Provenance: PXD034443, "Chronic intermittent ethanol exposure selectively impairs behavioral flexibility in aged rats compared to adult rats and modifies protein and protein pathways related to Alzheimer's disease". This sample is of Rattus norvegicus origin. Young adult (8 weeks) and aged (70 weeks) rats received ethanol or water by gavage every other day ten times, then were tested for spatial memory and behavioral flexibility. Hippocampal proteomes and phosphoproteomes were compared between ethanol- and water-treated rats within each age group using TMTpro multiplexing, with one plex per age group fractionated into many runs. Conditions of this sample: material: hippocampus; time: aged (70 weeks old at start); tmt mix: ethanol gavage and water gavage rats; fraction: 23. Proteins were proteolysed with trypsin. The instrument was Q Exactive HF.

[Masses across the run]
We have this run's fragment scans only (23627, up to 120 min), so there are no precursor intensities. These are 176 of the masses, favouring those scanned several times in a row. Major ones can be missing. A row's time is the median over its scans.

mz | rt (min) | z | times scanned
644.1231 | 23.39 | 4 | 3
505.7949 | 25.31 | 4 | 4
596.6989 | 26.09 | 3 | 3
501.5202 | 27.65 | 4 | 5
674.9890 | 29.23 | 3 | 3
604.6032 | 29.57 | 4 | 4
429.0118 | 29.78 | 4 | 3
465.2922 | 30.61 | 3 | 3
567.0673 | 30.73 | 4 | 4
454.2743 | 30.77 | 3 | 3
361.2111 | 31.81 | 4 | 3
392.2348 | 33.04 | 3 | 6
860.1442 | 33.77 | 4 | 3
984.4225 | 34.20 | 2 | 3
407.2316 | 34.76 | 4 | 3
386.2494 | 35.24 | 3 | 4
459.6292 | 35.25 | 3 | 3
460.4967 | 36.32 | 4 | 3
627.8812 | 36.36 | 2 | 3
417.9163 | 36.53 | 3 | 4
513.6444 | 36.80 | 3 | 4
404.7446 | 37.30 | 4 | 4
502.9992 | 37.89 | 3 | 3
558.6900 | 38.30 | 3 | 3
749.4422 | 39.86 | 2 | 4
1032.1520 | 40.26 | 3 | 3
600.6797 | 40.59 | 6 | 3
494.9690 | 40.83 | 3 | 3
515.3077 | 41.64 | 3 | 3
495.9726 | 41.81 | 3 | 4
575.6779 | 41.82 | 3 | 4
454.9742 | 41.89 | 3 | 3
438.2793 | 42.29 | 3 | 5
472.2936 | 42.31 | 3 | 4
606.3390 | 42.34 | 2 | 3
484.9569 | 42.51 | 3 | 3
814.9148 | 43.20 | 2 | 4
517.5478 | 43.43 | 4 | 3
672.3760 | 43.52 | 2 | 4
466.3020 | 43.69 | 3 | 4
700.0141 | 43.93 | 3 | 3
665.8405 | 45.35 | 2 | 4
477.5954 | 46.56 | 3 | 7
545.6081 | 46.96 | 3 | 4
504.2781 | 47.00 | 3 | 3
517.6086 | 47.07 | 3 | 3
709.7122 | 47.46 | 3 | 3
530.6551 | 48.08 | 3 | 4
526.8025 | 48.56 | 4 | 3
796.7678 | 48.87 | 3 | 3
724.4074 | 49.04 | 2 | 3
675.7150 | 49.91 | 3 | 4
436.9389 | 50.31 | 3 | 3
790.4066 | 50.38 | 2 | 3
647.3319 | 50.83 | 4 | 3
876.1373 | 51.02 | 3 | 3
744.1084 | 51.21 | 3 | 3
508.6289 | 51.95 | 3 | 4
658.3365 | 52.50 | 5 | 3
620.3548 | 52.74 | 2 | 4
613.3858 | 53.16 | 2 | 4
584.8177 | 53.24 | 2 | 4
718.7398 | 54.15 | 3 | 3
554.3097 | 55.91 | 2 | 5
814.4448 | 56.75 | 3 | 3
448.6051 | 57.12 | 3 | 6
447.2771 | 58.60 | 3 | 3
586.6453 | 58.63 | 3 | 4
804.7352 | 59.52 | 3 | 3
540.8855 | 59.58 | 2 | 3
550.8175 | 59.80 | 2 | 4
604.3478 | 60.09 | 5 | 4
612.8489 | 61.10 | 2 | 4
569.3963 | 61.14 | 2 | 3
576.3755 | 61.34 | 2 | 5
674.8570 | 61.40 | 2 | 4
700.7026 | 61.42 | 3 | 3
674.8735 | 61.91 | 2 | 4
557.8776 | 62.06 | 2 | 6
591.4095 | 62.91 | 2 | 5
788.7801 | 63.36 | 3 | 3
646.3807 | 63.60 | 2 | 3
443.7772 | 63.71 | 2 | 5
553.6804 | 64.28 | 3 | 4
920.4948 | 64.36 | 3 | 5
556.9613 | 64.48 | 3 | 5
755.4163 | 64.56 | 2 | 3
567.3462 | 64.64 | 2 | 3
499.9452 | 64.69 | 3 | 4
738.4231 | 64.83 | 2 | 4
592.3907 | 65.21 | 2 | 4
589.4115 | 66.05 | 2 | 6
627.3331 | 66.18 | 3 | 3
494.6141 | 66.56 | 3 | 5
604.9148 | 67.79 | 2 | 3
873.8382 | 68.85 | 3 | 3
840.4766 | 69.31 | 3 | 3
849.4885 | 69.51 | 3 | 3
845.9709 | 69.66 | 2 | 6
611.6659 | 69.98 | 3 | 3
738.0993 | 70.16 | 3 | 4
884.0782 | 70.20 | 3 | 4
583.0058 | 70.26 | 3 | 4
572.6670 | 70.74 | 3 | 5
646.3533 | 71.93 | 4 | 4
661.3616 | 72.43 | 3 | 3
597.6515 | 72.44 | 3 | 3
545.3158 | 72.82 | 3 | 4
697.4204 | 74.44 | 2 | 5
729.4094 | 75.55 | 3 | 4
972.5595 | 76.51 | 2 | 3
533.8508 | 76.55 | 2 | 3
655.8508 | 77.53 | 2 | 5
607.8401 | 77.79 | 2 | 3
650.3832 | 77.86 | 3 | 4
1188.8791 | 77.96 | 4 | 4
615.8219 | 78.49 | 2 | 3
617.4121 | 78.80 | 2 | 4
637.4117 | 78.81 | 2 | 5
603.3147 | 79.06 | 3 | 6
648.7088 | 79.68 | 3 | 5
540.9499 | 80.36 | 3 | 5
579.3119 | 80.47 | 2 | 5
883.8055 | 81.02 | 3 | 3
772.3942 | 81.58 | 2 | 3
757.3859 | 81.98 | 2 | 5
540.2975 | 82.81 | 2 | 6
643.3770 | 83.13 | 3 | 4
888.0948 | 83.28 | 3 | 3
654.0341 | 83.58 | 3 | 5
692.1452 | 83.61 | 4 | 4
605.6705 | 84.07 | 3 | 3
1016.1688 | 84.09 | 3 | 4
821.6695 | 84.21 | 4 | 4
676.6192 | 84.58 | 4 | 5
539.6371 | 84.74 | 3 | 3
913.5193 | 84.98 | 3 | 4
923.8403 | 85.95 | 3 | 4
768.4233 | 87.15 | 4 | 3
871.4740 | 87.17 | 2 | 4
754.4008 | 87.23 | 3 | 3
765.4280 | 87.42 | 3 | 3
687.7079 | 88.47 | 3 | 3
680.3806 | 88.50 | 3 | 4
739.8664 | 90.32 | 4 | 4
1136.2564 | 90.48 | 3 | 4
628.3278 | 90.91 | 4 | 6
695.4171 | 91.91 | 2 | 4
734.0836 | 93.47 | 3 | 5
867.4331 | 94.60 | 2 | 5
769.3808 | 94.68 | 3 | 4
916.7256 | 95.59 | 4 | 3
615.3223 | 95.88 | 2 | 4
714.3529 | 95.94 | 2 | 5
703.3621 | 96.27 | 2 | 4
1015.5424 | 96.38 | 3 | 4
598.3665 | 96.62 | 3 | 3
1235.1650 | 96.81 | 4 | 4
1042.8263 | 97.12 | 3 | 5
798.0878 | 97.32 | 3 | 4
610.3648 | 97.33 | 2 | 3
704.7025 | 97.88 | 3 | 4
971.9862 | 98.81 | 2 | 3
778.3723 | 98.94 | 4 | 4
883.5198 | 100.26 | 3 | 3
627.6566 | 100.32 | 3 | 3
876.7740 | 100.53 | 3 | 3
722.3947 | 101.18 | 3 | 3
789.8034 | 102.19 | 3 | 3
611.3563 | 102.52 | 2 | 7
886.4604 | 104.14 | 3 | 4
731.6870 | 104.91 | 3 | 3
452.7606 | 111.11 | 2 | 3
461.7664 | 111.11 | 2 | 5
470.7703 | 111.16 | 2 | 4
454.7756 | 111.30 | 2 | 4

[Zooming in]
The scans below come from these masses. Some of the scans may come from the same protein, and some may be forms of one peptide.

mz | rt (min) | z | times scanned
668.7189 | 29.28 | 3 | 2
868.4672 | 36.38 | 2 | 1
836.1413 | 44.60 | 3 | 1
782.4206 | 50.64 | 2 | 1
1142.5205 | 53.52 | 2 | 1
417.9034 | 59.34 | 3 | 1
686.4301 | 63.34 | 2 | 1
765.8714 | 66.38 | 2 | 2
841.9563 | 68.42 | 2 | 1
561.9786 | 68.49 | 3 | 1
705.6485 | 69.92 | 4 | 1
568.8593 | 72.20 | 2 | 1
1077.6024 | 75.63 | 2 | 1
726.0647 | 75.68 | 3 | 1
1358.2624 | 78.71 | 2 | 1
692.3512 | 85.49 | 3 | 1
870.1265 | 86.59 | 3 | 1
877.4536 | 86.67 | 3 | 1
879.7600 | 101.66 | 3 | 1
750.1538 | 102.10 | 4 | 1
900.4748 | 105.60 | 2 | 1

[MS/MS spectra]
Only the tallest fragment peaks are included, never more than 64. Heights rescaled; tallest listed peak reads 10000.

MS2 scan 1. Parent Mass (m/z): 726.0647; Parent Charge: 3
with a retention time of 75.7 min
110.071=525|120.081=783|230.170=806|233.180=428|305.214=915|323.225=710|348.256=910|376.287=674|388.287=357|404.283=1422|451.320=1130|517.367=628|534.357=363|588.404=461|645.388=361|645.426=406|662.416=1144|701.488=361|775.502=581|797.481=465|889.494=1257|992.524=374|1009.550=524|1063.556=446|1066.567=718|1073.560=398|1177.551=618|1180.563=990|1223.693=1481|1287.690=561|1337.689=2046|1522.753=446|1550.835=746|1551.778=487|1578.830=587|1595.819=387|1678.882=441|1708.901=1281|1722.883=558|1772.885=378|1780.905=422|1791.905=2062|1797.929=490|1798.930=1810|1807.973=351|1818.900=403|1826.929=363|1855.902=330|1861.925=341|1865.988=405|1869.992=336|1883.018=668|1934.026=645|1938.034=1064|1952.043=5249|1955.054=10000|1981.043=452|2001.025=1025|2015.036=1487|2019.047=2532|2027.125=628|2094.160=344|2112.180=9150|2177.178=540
Potential peptides: {"(tmtpro)-VLQEDTLPDLQM(ox)K(tmtpro) with a sodium ion in place of a proton (+21.982 Da) (unlocalised)": 0.40}
Source protein: Basigin (Bsg, P26453), if the peptide is right
What each peak is: 1337.69 is b9; 1223.69 is y8-CH4SO; 404.28 is b1; 1708.90 is y12-CH4SO; 889.49 is b5; 662.42 is y3-CH4SO; 451.32 is y1; 305.21 is cleaved tag; 1550.84 is a11; 376.29 is a1; 517.37 is b2; 1578.83 is b11; 775.50 is y4-CH4SO; 1287.69 is y8; 645.43 is b3; 1073.56 is y6; 1595.82 is y11-CH4SO; 534.36 is y2-CH4SO

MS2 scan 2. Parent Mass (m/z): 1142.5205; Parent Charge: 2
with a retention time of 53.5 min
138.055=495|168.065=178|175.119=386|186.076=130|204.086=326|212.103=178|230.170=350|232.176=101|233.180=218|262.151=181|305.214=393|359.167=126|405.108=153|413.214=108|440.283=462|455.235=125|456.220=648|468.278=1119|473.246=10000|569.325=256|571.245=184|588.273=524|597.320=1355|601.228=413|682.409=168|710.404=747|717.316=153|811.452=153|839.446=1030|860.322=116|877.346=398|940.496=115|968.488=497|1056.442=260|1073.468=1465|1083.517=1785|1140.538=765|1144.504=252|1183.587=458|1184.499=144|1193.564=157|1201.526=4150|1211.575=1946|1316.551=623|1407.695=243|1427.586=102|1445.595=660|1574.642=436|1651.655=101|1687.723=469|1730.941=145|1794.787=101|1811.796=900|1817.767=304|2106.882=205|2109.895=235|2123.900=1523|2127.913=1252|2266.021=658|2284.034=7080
Potential peptides: {"(tmtpro)-YELEEDGAPVC(cam)EDPNSR": 0.99}
Source protein: Nardilysin (Nrdc, P47245)
What each peak is: 473.25 is y4; 2284.03 is precursor; 1201.53 is y11; 1211.58 is b8; 1083.52 is b6; 1073.47 is y9; 597.32 is b2; 468.28 is b1; 839.45 is b4; 1811.80 is b13; 1140.54 is b7; 710.40 is b3; 1445.60 is y13; 456.22 is y4-NH3; 1316.55 is y12; 588.27 is y5; 968.49 is b5; 1687.72 is y15; 440.28 is a1; 1183.59 is a8; 1574.64 is y14; 601.23 is int(PVC(cam)ED); 877.35 is y7; 305.21 is cleaved tag; 175.12 is y1; 1056.44 is y9-NH3; 569.33 is a2; 1144.50 is y10; 1407.70 is b10; 571.25 is y5-NH3; 262.15 is y2; 212.10 is int(PN); 682.41 is a3; 1193.56 is b8-H2O; 811.45 is a4; 717.32 is y6; 405.11 is int(C(cam)ED); 1184.50 is y11-NH3; 359.17 is y3-NH3; 455.24 is y4-H2O; 860.32 is y7-NH3; 940.50 is a5; 1427.59 is y13-H2O

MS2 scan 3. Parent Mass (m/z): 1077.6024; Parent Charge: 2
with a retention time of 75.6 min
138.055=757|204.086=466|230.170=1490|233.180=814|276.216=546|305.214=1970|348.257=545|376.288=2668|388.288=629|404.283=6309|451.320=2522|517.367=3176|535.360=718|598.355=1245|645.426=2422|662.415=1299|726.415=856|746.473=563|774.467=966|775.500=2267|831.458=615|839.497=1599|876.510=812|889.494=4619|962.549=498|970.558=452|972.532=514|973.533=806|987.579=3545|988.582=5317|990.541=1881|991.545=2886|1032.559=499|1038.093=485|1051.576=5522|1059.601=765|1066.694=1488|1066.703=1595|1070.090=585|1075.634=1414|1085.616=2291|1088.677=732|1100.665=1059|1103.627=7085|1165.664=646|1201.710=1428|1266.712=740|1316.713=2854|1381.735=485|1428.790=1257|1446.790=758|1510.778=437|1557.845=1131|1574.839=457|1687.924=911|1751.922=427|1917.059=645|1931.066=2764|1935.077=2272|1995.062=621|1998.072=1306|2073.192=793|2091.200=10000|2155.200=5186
Potential peptides: {"(tmtpro)-VLQEDTLPDLQM(ox)K(tmtpro)": 0.99}
Source protein: Basigin (Bsg, P26453)
What each peak is: 1103.63 is b7; 404.28 is b1; 1051.58 is y6; 889.49 is b5; 987.58 is y6-CH4SO; 517.37 is b2; 376.29 is a1; 451.32 is y1; 645.43 is b3; 1085.62 is b7-H2O; 775.50 is y4-CH4SO; 305.21 is cleaved tag; 990.54 is b6; 839.50 is y4; 1201.71 is y8-CH4SO; 1075.63 is a7; 662.42 is y3-CH4SO; 1428.79 is b10; 598.36 is y2; 1100.67 is y7-CH4SO; 774.47 is b4; 726.42 is y3; 746.47 is a4; 972.53 is b6-H2O; 962.55 is a6

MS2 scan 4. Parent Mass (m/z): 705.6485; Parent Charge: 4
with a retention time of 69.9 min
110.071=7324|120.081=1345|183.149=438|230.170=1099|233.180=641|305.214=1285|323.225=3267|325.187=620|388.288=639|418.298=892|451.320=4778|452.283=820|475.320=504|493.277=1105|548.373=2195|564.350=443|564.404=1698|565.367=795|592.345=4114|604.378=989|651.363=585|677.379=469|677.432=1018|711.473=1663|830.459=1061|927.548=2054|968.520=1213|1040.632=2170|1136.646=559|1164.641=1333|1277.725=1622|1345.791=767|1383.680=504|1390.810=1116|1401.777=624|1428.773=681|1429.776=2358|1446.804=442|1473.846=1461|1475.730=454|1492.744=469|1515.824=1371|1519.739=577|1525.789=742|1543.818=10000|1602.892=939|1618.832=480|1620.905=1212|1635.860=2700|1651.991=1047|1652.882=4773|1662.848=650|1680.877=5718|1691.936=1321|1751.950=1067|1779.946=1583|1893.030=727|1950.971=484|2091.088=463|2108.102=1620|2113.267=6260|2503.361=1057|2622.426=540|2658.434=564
Potential peptides: no reliable match

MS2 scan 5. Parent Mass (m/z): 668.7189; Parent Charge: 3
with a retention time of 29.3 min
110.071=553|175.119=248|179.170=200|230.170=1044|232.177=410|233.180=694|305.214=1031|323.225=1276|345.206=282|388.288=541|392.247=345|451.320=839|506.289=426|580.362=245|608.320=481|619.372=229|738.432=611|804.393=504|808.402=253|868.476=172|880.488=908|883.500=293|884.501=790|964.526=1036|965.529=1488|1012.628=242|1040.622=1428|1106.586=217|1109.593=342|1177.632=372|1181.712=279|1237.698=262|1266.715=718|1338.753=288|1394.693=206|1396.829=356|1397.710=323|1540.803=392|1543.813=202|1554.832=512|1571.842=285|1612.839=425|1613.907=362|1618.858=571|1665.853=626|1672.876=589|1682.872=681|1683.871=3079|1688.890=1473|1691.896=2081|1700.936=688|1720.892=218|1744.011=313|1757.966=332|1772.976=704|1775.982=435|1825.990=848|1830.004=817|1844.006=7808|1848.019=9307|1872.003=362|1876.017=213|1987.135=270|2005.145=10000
Potential peptides: {"(tmtpro)-SSEK(tmtpro)PEASEK(tmtpro)": 0.90}
Source protein: PHD finger protein 3 (Phf3, D3ZKI5)
What each peak is: 1040.62 is b4; 964.53 is y6; 305.21 is cleaved tag; 451.32 is y1; 1266.72 is b6; 738.43 is y4; 608.32 is b3; 1396.83 is y7; 392.25 is b1; 580.36 is y2; 1012.63 is a4

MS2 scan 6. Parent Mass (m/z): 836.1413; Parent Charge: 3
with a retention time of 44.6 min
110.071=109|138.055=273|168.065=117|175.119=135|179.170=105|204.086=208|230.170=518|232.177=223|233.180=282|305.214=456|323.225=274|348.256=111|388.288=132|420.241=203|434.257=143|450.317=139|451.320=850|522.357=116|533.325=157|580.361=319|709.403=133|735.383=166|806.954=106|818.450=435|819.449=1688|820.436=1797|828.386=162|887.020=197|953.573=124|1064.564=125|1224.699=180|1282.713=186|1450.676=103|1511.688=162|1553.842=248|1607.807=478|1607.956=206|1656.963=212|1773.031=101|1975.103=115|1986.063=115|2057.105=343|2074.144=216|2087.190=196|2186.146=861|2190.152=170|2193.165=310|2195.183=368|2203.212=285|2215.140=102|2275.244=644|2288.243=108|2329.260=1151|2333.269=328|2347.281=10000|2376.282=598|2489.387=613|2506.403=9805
Potential peptides: {"(tmtpro)-EVSDK(tmtpro)DRDFAAAAAK(tmtpro)": 0.90}
Source protein: Type II brain 4.1 minor isoform (Q9JMB2)
What each peak is: 2506.40 is precursor; 451.32 is y1; 305.21 is cleaved tag; 1553.84 is b8; 1282.71 is b6; 1224.70 is y9; 735.38 is b4; 533.33 is b2; 434.26 is b1; 953.57 is y7; 522.36 is y2

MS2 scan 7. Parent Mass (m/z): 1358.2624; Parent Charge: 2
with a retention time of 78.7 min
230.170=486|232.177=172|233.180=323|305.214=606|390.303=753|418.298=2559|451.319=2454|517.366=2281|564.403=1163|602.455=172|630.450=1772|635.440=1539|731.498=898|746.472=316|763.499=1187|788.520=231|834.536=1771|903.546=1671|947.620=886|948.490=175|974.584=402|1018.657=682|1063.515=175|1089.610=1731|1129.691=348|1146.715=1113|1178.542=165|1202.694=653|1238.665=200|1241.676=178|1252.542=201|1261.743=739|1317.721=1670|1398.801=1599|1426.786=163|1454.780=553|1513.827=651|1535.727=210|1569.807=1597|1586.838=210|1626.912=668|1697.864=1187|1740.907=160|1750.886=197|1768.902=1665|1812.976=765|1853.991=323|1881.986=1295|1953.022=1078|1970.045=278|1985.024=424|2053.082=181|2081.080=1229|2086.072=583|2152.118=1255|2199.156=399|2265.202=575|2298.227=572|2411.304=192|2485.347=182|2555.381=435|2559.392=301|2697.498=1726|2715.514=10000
Potential peptides: {"(tmtpro)-IVITGDADIDHDQALAQAIK(tmtpro)": 0.99}
Source protein: Type II brain 4.1 minor isoform (Q9JMB2)
What each peak is: 2715.51 is precursor; 418.30 is b1; 451.32 is y1; 517.37 is b2; 630.45 is b3; 834.54 is y5; 1089.61 is b8; 903.55 is b6; 1317.72 is b10; 1768.90 is b14; 1398.80 is y10; 1569.81 is b12; 635.44 is y3; 1881.99 is b15; 2152.12 is b18; 2081.08 is b17; 763.50 is y4; 1697.86 is b13; 564.40 is y2; 1146.72 is y8; 1953.02 is b16; 731.50 is b4; 947.62 is y6; 1812.98 is y14; 390.30 is a1; 1261.74 is y9; 1018.66 is y7; 1626.91 is y12; 1202.69 is b9; 1513.83 is y11; 305.21 is cleaved tag; 2086.07 is y17; 2265.20 is b19; 2298.23 is y19; 1454.78 is b11; 1985.02 is y16; 974.58 is b7; 2199.16 is y18; 1129.69 is y8-NH3; 1853.99 is a15; 746.47 is y4-NH3; 788.52 is b5; 1750.89 is b14-H2O; 2053.08 is a17; 602.46 is a3; 1426.79 is a11; 1740.91 is a14

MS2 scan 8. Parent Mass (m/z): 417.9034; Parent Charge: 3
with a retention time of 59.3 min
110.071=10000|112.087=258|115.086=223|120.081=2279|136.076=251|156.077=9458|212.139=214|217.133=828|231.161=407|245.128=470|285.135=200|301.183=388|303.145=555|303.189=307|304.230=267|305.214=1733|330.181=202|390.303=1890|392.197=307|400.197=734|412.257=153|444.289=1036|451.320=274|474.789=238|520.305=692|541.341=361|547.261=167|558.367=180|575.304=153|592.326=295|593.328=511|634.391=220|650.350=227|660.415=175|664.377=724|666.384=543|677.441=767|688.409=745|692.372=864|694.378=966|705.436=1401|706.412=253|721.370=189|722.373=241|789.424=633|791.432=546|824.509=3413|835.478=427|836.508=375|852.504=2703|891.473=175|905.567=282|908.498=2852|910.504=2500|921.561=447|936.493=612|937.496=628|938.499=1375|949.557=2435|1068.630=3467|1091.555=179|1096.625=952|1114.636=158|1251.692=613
Potential peptides: {"(tmtpro)-RPFFPFH": 0.99}
Source protein: Alpha-crystallin B chain (Cryab, P23928)
What each peak is: 110.07 is imm(H); 156.08 is y1; 1068.63 is a6; 824.51 is a4; 852.50 is b4; 949.56 is b5; 120.08 is imm(F); 305.21 is cleaved tag; 705.44 is b3; 1096.63 is b6; 217.13 is int(PF-CO); 677.44 is a3; 688.41 is b3-NH3; 400.20 is y3; 1251.69 is precursor; 303.15 is y2; 245.13 is int(PF); 921.56 is a5; 835.48 is b4-NH3; 231.16 is b1^2; 541.34 is b2-NH3; 392.20 is int(PFF); 112.09 is imm(R-NH3); 285.14 is y2-H2O; 558.37 is b2; 547.26 is y4

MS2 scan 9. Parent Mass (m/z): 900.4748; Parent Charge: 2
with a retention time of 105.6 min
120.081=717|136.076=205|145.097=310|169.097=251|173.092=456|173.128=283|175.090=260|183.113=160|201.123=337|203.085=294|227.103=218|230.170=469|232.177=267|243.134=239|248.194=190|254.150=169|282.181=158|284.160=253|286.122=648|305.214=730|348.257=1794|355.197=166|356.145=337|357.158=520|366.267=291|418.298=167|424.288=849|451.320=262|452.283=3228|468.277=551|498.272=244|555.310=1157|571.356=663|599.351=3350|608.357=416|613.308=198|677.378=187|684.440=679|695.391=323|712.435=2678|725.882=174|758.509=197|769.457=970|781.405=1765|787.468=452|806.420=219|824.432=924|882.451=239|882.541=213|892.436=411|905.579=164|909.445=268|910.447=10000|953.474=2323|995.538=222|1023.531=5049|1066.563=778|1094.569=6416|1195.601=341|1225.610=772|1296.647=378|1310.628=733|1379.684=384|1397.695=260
Potential peptides: {"(tmtpro)-YSPEEIAMATVTAL": 0.99}
Source protein: Fructose-bisphosphate aldolase C (Aldoc, P09117)
What each peak is: 910.45 is b5; 1094.57 is b7; 1023.53 is b6; 781.41 is b4; 555.31 is b2; 1225.61 is b8; 305.21 is cleaved tag; 468.28 is b1; 173.09 is int(AT); 892.44 is b5-H2O; 1379.68 is b10-H2O; 1296.65 is b9; 356.15 is int(PEE); 201.12 is int(TV); 145.10 is int(AT-CO); 203.09 is int(AM); 173.13 is int(TV-CO); 1397.70 is b10; 175.09 is int(AM-CO); 882.45 is a5; 243.13 is int(EI); 995.54 is a6; 227.10 is int(PE); 136.08 is imm(Y); 183.11 is int(TV-H2O)

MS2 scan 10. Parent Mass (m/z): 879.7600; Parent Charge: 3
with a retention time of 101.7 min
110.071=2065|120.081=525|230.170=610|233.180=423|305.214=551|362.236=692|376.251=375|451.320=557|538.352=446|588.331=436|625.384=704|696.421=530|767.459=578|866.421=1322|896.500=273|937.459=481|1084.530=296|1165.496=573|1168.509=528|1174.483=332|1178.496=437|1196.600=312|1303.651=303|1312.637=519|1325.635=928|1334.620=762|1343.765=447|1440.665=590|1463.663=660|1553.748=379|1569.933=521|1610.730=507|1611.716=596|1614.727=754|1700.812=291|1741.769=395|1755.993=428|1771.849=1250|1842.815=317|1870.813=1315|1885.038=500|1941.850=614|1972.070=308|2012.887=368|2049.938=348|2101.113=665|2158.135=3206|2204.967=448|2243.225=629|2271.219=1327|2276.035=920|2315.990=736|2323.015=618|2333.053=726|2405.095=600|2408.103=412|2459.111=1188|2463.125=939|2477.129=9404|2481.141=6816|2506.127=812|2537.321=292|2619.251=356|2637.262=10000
Potential peptides: {"(tmtpro)-GPEYDAFLDEFMEAASSK(tmtpro) plus a sodium ion in place of a proton (+21.982 Da), site not determined": 0.90}
Source protein: NADP-dependent malic enzyme (Me1, P13697)
What each peak is: 2637.26 is precursor; 866.42 is b5; 1870.81 is b13; 1771.85 is y13; 1325.64 is y9; 2276.04 is y17; 625.38 is y3; 362.24 is b1; 1463.66 is b10; 1941.85 is b14; 1440.67 is y10; 767.46 is y5; 451.32 is y1; 305.21 is cleaved tag; 696.42 is y4; 120.08 is imm(F); 1312.64 is b9; 1610.73 is b11; 937.46 is b6; 538.35 is y2; 588.33 is b3; 1741.77 is b12; 1553.75 is y11; 2012.89 is b15; 2049.94 is y15; 1842.82 is a13; 1084.53 is b7; 1700.81 is y12; 896.50 is y6

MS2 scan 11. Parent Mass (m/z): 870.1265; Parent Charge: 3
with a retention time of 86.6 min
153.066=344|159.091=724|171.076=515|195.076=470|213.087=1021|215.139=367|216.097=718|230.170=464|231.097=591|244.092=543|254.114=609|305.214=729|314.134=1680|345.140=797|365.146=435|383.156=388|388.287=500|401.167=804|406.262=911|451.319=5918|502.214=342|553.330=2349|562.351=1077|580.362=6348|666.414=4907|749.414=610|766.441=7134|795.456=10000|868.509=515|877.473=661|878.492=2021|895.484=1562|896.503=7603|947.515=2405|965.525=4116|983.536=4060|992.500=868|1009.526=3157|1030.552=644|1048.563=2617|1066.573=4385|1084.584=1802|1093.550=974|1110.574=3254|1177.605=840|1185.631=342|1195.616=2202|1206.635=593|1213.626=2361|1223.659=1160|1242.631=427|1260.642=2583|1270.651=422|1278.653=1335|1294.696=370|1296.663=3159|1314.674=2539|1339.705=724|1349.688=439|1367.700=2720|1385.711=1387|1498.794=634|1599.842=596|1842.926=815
Potential peptides: {"(tmtpro)-TFLETSTETALTNEWEK(tmtpro)": 0.99}
Source protein: Type II brain 4.1 minor isoform (Q9JMB2)
What each peak is: 795.46 is b4; 896.50 is b5; 766.44 is y3; 580.36 is y2; 451.32 is y1; 666.41 is b3; 1066.57 is b7-H2O; 965.53 is b6-H2O; 983.54 is b6; 1110.57 is y6; 1296.66 is b9-H2O; 1009.53 is y5; 1367.70 is b10-H2O; 1314.67 is b9; 1213.63 is b8; 553.33 is b2; 1195.62 is b8-H2O; 878.49 is b5-H2O; 1084.58 is b7; 895.48 is y4; 1385.71 is b10; 1223.66 is y7; 562.35 is y2-H2O; 213.09 is int(ET-H2O); 1093.55 is y6-NH3; 406.26 is b1; 992.50 is y5-NH3; 1842.93 is b14; 345.14 is int(TNE); 305.21 is cleaved tag; 159.09 is imm(W); 216.10 is int(TN); 877.47 is y4-H2O; 1498.79 is b11; 749.41 is y3-NH3; 1599.84 is b12; 1206.64 is y7-NH3; 231.10 is int(ET); 244.09 is int(NE); 868.51 is a5; 1294.70 is y8; 215.14 is int(LT); 1185.63 is a8

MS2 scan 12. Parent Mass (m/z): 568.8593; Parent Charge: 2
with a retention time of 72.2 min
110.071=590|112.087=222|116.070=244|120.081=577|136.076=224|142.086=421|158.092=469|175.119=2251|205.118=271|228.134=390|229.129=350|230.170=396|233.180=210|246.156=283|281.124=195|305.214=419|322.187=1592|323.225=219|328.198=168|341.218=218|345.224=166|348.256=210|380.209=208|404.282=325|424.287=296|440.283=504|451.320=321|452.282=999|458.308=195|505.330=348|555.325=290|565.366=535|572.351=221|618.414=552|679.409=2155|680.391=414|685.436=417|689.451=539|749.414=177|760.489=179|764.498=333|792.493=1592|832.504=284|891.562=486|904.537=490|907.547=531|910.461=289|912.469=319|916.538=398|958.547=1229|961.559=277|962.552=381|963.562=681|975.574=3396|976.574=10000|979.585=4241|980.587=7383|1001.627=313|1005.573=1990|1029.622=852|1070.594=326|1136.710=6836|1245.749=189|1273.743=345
Potential peptides: {"(tmtpro)-FINLVAR": 0.99}
Source protein: Sorting nexin-8 (Snx8, A6K1S7)
What each peak is: 1136.71 is precursor; 175.12 is y1; 679.41 is b3; 792.49 is b4; 452.28 is b1; 120.08 is imm(F); 565.37 is b2; 891.56 is b5; 158.09 is y1-NH3; 305.21 is cleaved tag; 685.44 is y6; 229.13 is y2-NH3; 764.50 is a4; 424.29 is a1; 555.33 is y5-NH3; 246.16 is y2; 112.09 is imm(R-NH3); 572.35 is y5; 458.31 is y4; 328.20 is y3-NH3; 345.22 is y3

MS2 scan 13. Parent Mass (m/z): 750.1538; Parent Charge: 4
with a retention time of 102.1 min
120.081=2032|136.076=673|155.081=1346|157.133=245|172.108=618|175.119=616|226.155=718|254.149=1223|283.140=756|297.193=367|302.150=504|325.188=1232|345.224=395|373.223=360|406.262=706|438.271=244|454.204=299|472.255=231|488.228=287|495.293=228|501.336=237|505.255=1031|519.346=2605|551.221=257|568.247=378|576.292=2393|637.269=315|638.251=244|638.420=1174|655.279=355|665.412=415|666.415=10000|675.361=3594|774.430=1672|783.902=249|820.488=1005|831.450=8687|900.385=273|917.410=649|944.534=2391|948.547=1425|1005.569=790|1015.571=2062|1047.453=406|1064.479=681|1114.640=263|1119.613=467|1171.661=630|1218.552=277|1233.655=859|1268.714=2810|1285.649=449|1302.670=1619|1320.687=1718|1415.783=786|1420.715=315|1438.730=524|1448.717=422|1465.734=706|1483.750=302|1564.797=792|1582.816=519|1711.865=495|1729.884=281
Potential peptides: {"(tmtpro)-TLFPGQGNNSYVFPGVALGVVAC(cam)GLR": 0.99}
Source protein: NADP-dependent malic enzyme (Me1, P13697)
What each peak is: 666.42 is b3; 831.45 is y8; 675.36 is y6; 1268.71 is y13; 519.35 is b2; 576.29 is y5; 944.53 is y9; 1015.57 is y10; 120.08 is imm(F); 1320.69 is b10; 774.43 is y7; 1302.67 is b10-H2O; 948.55 is b6; 155.08 is int(PG); 325.19 is int(PGVA); 254.15 is int(PGV); 638.42 is a3; 505.26 is y4; 820.49 is b5; 1233.66 is b9; 1564.80 is b12-H2O; 1005.57 is b7; 1415.78 is y14; 283.14 is int(PGQ); 406.26 is b1; 1465.73 is b11-H2O; 136.08 is imm(Y); 1171.66 is y12; 175.12 is y1; 1582.82 is b12; 302.15 is int(FPG); 1711.87 is b13-H2O; 1119.61 is b8; 345.22 is y3; 568.25 is int(PGQGNN); 1483.75 is b11; 454.20 is int(PGQGN); 488.23 is y4-NH3; 1729.88 is b13; 1114.64 is y11; 438.27 is int(PGVAL); 501.34 is b2-H2O; 495.29 is int(PGVALG)

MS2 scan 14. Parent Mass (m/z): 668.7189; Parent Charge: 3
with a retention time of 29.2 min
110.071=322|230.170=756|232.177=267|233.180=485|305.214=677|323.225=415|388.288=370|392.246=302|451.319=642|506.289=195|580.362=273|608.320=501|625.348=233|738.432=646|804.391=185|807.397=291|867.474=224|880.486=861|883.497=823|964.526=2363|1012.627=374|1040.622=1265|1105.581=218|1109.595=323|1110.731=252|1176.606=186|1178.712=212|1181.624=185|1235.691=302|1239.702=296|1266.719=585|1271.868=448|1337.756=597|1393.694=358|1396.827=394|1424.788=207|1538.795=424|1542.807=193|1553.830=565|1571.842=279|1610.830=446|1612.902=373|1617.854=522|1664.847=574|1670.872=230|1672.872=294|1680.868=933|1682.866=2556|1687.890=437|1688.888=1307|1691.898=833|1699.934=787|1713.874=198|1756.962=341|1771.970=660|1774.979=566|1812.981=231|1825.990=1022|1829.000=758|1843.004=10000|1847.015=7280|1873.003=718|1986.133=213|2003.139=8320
Same precursor as scan 5 and at about the same time. Recurring here: scan 5's b3, b4, b6, y1, y2, y4, y6 and y7.
Potential peptides: {"(tmtpro)-SSEK(tmtpro)PEASEK(tmtpro)": 0.99}
Source protein: PHD finger protein 3 (Phf3, D3ZKI5)
What each peak is: 964.53 is y6; 1040.62 is b4; 305.21 is cleaved tag; 738.43 is y4; 451.32 is y1; 1337.76 is b7; 1266.72 is b6; 1553.83 is b9; 608.32 is b3; 1396.83 is y7; 1012.63 is a4; 1612.90 is y9; 392.25 is b1; 580.36 is y2; 625.35 is b6-NH3^2; 867.47 is y5; 1424.79 is b8

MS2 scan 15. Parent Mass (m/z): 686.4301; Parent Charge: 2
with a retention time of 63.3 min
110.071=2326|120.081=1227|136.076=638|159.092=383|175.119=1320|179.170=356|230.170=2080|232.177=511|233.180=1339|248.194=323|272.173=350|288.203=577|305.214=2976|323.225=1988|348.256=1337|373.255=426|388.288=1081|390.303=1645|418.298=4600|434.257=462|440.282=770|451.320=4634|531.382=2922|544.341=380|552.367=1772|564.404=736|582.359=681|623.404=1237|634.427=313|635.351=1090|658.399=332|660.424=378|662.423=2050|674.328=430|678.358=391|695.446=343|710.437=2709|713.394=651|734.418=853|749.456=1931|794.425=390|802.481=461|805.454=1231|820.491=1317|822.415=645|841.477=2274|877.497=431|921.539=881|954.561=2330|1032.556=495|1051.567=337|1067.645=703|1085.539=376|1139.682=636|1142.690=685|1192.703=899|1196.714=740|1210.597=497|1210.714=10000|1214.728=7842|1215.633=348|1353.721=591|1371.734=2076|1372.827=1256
Potential peptides: {"(tmtpro)-LLMSATK(tmtpro)": 0.99}
Source protein: Exosome complex component RRP46 (Exosc5, A0A8I6GHQ8)
What each peak is: 451.32 is y1; 418.30 is b1; 305.21 is cleaved tag; 531.38 is b2; 710.44 is y4; 954.56 is y6; 841.48 is y5; 662.42 is b3; 749.46 is b4; 552.37 is y2; 390.30 is a1; 820.49 is b5; 623.40 is y3; 921.54 is b6; 802.48 is b5-H2O; 634.43 is a3

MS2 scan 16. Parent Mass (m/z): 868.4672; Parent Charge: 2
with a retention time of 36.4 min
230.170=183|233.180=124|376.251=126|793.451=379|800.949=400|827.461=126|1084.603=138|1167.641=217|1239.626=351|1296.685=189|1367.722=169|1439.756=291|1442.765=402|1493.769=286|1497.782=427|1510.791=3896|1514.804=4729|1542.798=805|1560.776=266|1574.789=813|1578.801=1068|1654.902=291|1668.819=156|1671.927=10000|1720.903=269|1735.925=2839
Potential peptides: none found

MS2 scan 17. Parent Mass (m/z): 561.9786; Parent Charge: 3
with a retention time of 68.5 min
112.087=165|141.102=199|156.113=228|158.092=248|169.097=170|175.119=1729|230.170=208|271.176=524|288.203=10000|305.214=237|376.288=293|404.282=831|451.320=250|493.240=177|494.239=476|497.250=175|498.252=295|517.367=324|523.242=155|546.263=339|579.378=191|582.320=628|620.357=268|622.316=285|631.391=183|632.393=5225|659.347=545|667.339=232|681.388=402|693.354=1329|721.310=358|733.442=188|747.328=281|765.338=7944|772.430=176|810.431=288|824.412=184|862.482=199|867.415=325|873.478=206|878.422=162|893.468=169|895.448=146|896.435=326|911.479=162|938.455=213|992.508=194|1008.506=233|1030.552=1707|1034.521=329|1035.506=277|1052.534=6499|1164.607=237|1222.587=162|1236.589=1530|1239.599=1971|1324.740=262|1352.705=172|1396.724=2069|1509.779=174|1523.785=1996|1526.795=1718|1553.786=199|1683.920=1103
Potential peptides: {"(tmtpro)-GYGVETLLEQNR with an M+1 precursor": 0.85}
Source protein: Constitutive coactivator of peroxisome proliferator-activated receptor gamma (Fam120b, A0A0G2K8J8)
What each peak is: 175.12 is y1; 582.32 is b3; 659.35 is y5; 681.39 is b4; 546.26 is y4; 810.43 is b5; 158.09 is y1-NH3; 305.21 is cleaved tag; 873.48 is y7; 772.43 is y6; 893.47 is b6-H2O; 112.09 is imm(R-NH3); 911.48 is b6

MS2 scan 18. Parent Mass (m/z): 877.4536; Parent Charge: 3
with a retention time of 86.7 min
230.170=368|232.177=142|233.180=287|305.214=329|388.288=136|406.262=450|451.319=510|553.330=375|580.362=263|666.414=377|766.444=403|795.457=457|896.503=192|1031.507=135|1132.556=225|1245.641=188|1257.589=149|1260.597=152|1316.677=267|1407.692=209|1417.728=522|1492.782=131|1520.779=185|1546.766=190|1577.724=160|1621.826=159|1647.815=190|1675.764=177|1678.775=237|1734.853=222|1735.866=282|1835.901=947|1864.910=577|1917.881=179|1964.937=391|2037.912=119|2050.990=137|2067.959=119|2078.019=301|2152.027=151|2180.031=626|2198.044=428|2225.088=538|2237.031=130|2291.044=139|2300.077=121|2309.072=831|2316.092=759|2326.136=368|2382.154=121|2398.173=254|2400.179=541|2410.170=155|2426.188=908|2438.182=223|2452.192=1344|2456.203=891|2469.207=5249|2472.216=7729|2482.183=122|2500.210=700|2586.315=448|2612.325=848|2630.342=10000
Potential peptides: no confident match

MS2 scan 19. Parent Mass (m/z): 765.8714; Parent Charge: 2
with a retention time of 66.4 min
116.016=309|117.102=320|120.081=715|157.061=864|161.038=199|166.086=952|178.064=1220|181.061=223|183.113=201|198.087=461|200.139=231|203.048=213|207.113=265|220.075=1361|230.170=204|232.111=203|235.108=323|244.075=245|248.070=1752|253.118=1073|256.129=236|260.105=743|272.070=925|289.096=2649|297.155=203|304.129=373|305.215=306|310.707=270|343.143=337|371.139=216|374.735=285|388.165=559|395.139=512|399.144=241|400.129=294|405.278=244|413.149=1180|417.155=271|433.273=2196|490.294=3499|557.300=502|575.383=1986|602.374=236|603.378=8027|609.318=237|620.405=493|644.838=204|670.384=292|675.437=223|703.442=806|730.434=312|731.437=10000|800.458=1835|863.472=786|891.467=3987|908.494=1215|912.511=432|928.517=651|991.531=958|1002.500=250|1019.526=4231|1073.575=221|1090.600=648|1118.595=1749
Potential peptides: {"(tmtpro)-QGLQC(cam)QVC(cam)SF": 0.99}
Source protein: Protein kinase C gamma type (Prkcg, P63319)
What each peak is: 731.44 is b4; 603.38 is b3; 1019.53 is b6; 891.47 is b5; 490.29 is b2; 289.10 is int(QC(cam)); 433.27 is b1; 575.38 is a3; 248.07 is int(C(cam)S); 1118.60 is b7; 220.08 is int(C(cam)S-CO); 413.15 is y3; 253.12 is y2; 991.53 is a6; 166.09 is y1; 703.44 is a4; 863.47 is a5; 260.11 is int(VC(cam)); 120.08 is imm(F); 1090.60 is a7; 388.17 is int(C(cam)QV); 395.14 is y3-H2O; 235.11 is y2-H2O; 305.22 is cleaved tag; 417.16 is int(QC(cam)Q); 1002.50 is b6-NH3; 405.28 is a1; 232.11 is int(VC(cam)-CO)

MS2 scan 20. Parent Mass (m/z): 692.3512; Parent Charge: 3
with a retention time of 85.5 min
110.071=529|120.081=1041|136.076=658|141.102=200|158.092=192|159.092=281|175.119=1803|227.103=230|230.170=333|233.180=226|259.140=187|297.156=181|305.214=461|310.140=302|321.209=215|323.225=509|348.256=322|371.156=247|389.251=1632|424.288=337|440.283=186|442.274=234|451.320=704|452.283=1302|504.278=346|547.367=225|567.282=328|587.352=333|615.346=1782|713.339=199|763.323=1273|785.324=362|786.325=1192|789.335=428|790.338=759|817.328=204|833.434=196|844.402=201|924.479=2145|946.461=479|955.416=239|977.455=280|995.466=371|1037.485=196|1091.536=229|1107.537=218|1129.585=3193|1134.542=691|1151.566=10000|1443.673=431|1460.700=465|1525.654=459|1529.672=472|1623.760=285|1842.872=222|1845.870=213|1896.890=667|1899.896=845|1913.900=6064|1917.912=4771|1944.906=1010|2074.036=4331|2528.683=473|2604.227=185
Potential peptides: {"(tmtpro)-FYPPDPAQLSEDITR with a sodium ion in place of a proton (+21.982 Da); the site is not settled": 0.90}
Source protein: Type II brain 4.1 minor isoform (Q9JMB2)
What each peak is: 1129.59 is y10; 175.12 is y1; 615.35 is b2; 389.25 is y3; 452.28 is b1; 120.08 is imm(F); 136.08 is imm(Y); 946.46 is b5; 1460.70 is y13; 305.21 is cleaved tag; 1443.67 is y13-NH3; 504.28 is y4; 424.29 is a1; 587.35 is a2; 1623.76 is y14; 833.43 is y7; 158.09 is y1-NH3; 259.14 is y2-NH3; 297.16 is int(PAQ)

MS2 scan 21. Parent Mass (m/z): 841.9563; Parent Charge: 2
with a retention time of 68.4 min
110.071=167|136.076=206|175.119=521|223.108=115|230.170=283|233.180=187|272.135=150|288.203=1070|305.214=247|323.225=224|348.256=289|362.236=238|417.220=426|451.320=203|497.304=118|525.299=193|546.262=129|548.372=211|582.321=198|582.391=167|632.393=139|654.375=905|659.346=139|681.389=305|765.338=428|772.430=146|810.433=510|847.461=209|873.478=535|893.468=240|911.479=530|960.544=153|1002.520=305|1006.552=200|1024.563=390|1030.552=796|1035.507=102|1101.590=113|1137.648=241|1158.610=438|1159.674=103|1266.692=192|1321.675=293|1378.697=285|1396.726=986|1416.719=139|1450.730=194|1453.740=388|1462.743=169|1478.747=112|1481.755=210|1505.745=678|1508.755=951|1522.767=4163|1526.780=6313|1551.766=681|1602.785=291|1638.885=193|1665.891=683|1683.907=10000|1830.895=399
Potential peptides: {"(tmtpro)-GYGVETLLEQNR": 0.99}
Source protein: Constitutive coactivator of peroxisome proliferator-activated receptor gamma (Fam120b, A0A0G2K8J8)
What each peak is: 873.48 is y7; 911.48 is b6; 175.12 is y1; 810.43 is b5; 1158.61 is y10; 417.22 is y3; 1024.56 is b7; 1002.52 is y8; 681.39 is b4; 1321.68 is y11; 305.21 is cleaved tag; 1137.65 is b8; 893.47 is b6-H2O; 362.24 is b1; 136.08 is imm(Y); 1006.55 is b7-H2O; 582.32 is b3; 525.30 is b2; 1266.69 is b9; 272.14 is y2-NH3; 772.43 is y6; 659.35 is y5; 546.26 is y4; 497.30 is a2; 1101.59 is y9

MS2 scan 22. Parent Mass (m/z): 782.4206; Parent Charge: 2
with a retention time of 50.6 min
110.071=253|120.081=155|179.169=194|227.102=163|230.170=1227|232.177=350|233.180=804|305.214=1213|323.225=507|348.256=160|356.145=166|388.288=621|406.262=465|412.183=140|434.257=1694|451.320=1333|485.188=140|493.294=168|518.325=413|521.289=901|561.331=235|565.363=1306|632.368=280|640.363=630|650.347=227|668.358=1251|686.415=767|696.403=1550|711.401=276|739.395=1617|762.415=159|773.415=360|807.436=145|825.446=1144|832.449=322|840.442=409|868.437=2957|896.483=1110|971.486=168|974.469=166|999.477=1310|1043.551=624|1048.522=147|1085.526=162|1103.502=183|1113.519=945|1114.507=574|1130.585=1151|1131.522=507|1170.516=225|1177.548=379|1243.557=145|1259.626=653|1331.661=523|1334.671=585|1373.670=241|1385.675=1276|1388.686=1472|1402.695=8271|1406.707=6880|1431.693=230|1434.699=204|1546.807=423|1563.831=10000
Potential peptides: {"(tmtpro)-ESFAEMNK(tmtpro)": 0.99}
Source protein: Cytochrome c oxidase subunit 4 isoform 1, mitochondrial (Cox4i1, P10888)
What each peak is: 1563.83 is precursor; 868.44 is b5; 434.26 is b1; 739.40 is b4; 696.40 is y3; 451.32 is y1; 999.48 is b6; 565.36 is y2; 668.36 is b3; 305.21 is cleaved tag; 1130.59 is y7; 825.45 is y4; 896.48 is y5; 1113.52 is b7; 521.29 is b2; 640.36 is a3; 1043.55 is y6; 406.26 is a1; 840.44 is a5; 773.42 is precursor-H2O^2; 711.40 is a4; 650.35 is b3-H2O; 493.29 is a2; 971.49 is a6; 1085.53 is a7; 120.08 is imm(F); 807.44 is y4-H2O

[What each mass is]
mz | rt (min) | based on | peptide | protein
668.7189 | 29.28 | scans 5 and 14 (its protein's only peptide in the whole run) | (tmtpro)-SSEK(tmtpro)PEASEK(tmtpro) | Phf3 (rests on one peptide)
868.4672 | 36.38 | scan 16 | unassigned | -
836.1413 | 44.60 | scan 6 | (tmtpro)-EVSDK(tmtpro)DRDFAAAAAK(tmtpro) | Type II brain 4.1 minor isoform (Q9JMB2)
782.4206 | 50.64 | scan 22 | (tmtpro)-ESFAEMNK(tmtpro) | Cox4i1
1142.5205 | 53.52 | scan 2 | (tmtpro)-YELEEDGAPVC(cam)EDPNSR | Nrdc
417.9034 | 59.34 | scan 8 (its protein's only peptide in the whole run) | (tmtpro)-RPFFPFH | Cryab (rests on one peptide)
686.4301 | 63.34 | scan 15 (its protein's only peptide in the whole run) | (tmtpro)-LLMSATK(tmtpro) | Exosc5 (rests on one peptide)
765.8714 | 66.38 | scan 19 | (tmtpro)-QGLQC(cam)QVC(cam)SF | Prkcg
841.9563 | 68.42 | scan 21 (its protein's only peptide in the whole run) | (tmtpro)-GYGVETLLEQNR | Fam120b (rests on one peptide)
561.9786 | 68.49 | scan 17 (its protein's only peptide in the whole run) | (tmtpro)-GYGVETLLEQNR with an M+1 precursor | Fam120b (rests on one peptide)
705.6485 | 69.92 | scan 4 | unassigned | -
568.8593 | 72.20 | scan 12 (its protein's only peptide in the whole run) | (tmtpro)-FINLVAR | Snx8 (rests on one peptide)
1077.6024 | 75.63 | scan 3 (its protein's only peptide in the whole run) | (tmtpro)-VLQEDTLPDLQM(ox)K(tmtpro) | Bsg (rests on one peptide)
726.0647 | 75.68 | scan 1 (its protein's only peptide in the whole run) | (tmtpro)-VLQEDTLPDLQM(ox)K(tmtpro) with a sodium ion in place of a proton (+21.982 Da) (unlocalised) (only a guess) | Bsg, if the peptide is right (rests on one peptide)
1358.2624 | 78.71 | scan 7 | (tmtpro)-IVITGDADIDHDQALAQAIK(tmtpro) | Type II brain 4.1 minor isoform (Q9JMB2)
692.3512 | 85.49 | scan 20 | (tmtpro)-FYPPDPAQLSEDITR plus a sodium ion in place of a proton (+21.982 Da), site not determined | Type II brain 4.1 minor isoform (Q9JMB2)
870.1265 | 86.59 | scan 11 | (tmtpro)-TFLETSTETALTNEWEK(tmtpro) | Type II brain 4.1 minor isoform (Q9JMB2)
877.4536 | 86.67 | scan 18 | unassigned | -
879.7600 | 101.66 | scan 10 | (tmtpro)-GPEYDAFLDEFMEAASSK(tmtpro) with a sodium ion in place of a proton (+21.982 Da) (unlocalised) | Me1
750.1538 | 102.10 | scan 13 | (tmtpro)-TLFPGQGNNSYVFPGVALGVVAC(cam)GLR | Me1
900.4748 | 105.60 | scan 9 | (tmtpro)-YSPEEIAMATVTAL | Aldoc

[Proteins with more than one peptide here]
- Scans 6, 7, 11 and 20: 4 peptides of Type II brain 4.1 minor isoform (Q9JMB2). These scans cover residues 64-78, 191-205, 557-573 and 915-934 of its 963 residues.
- Scans 10 and 13: 2 peptides of NADP-dependent malic enzyme (Me1, P13697). These scans cover residues 218-235 and 446-471 of its 572 residues.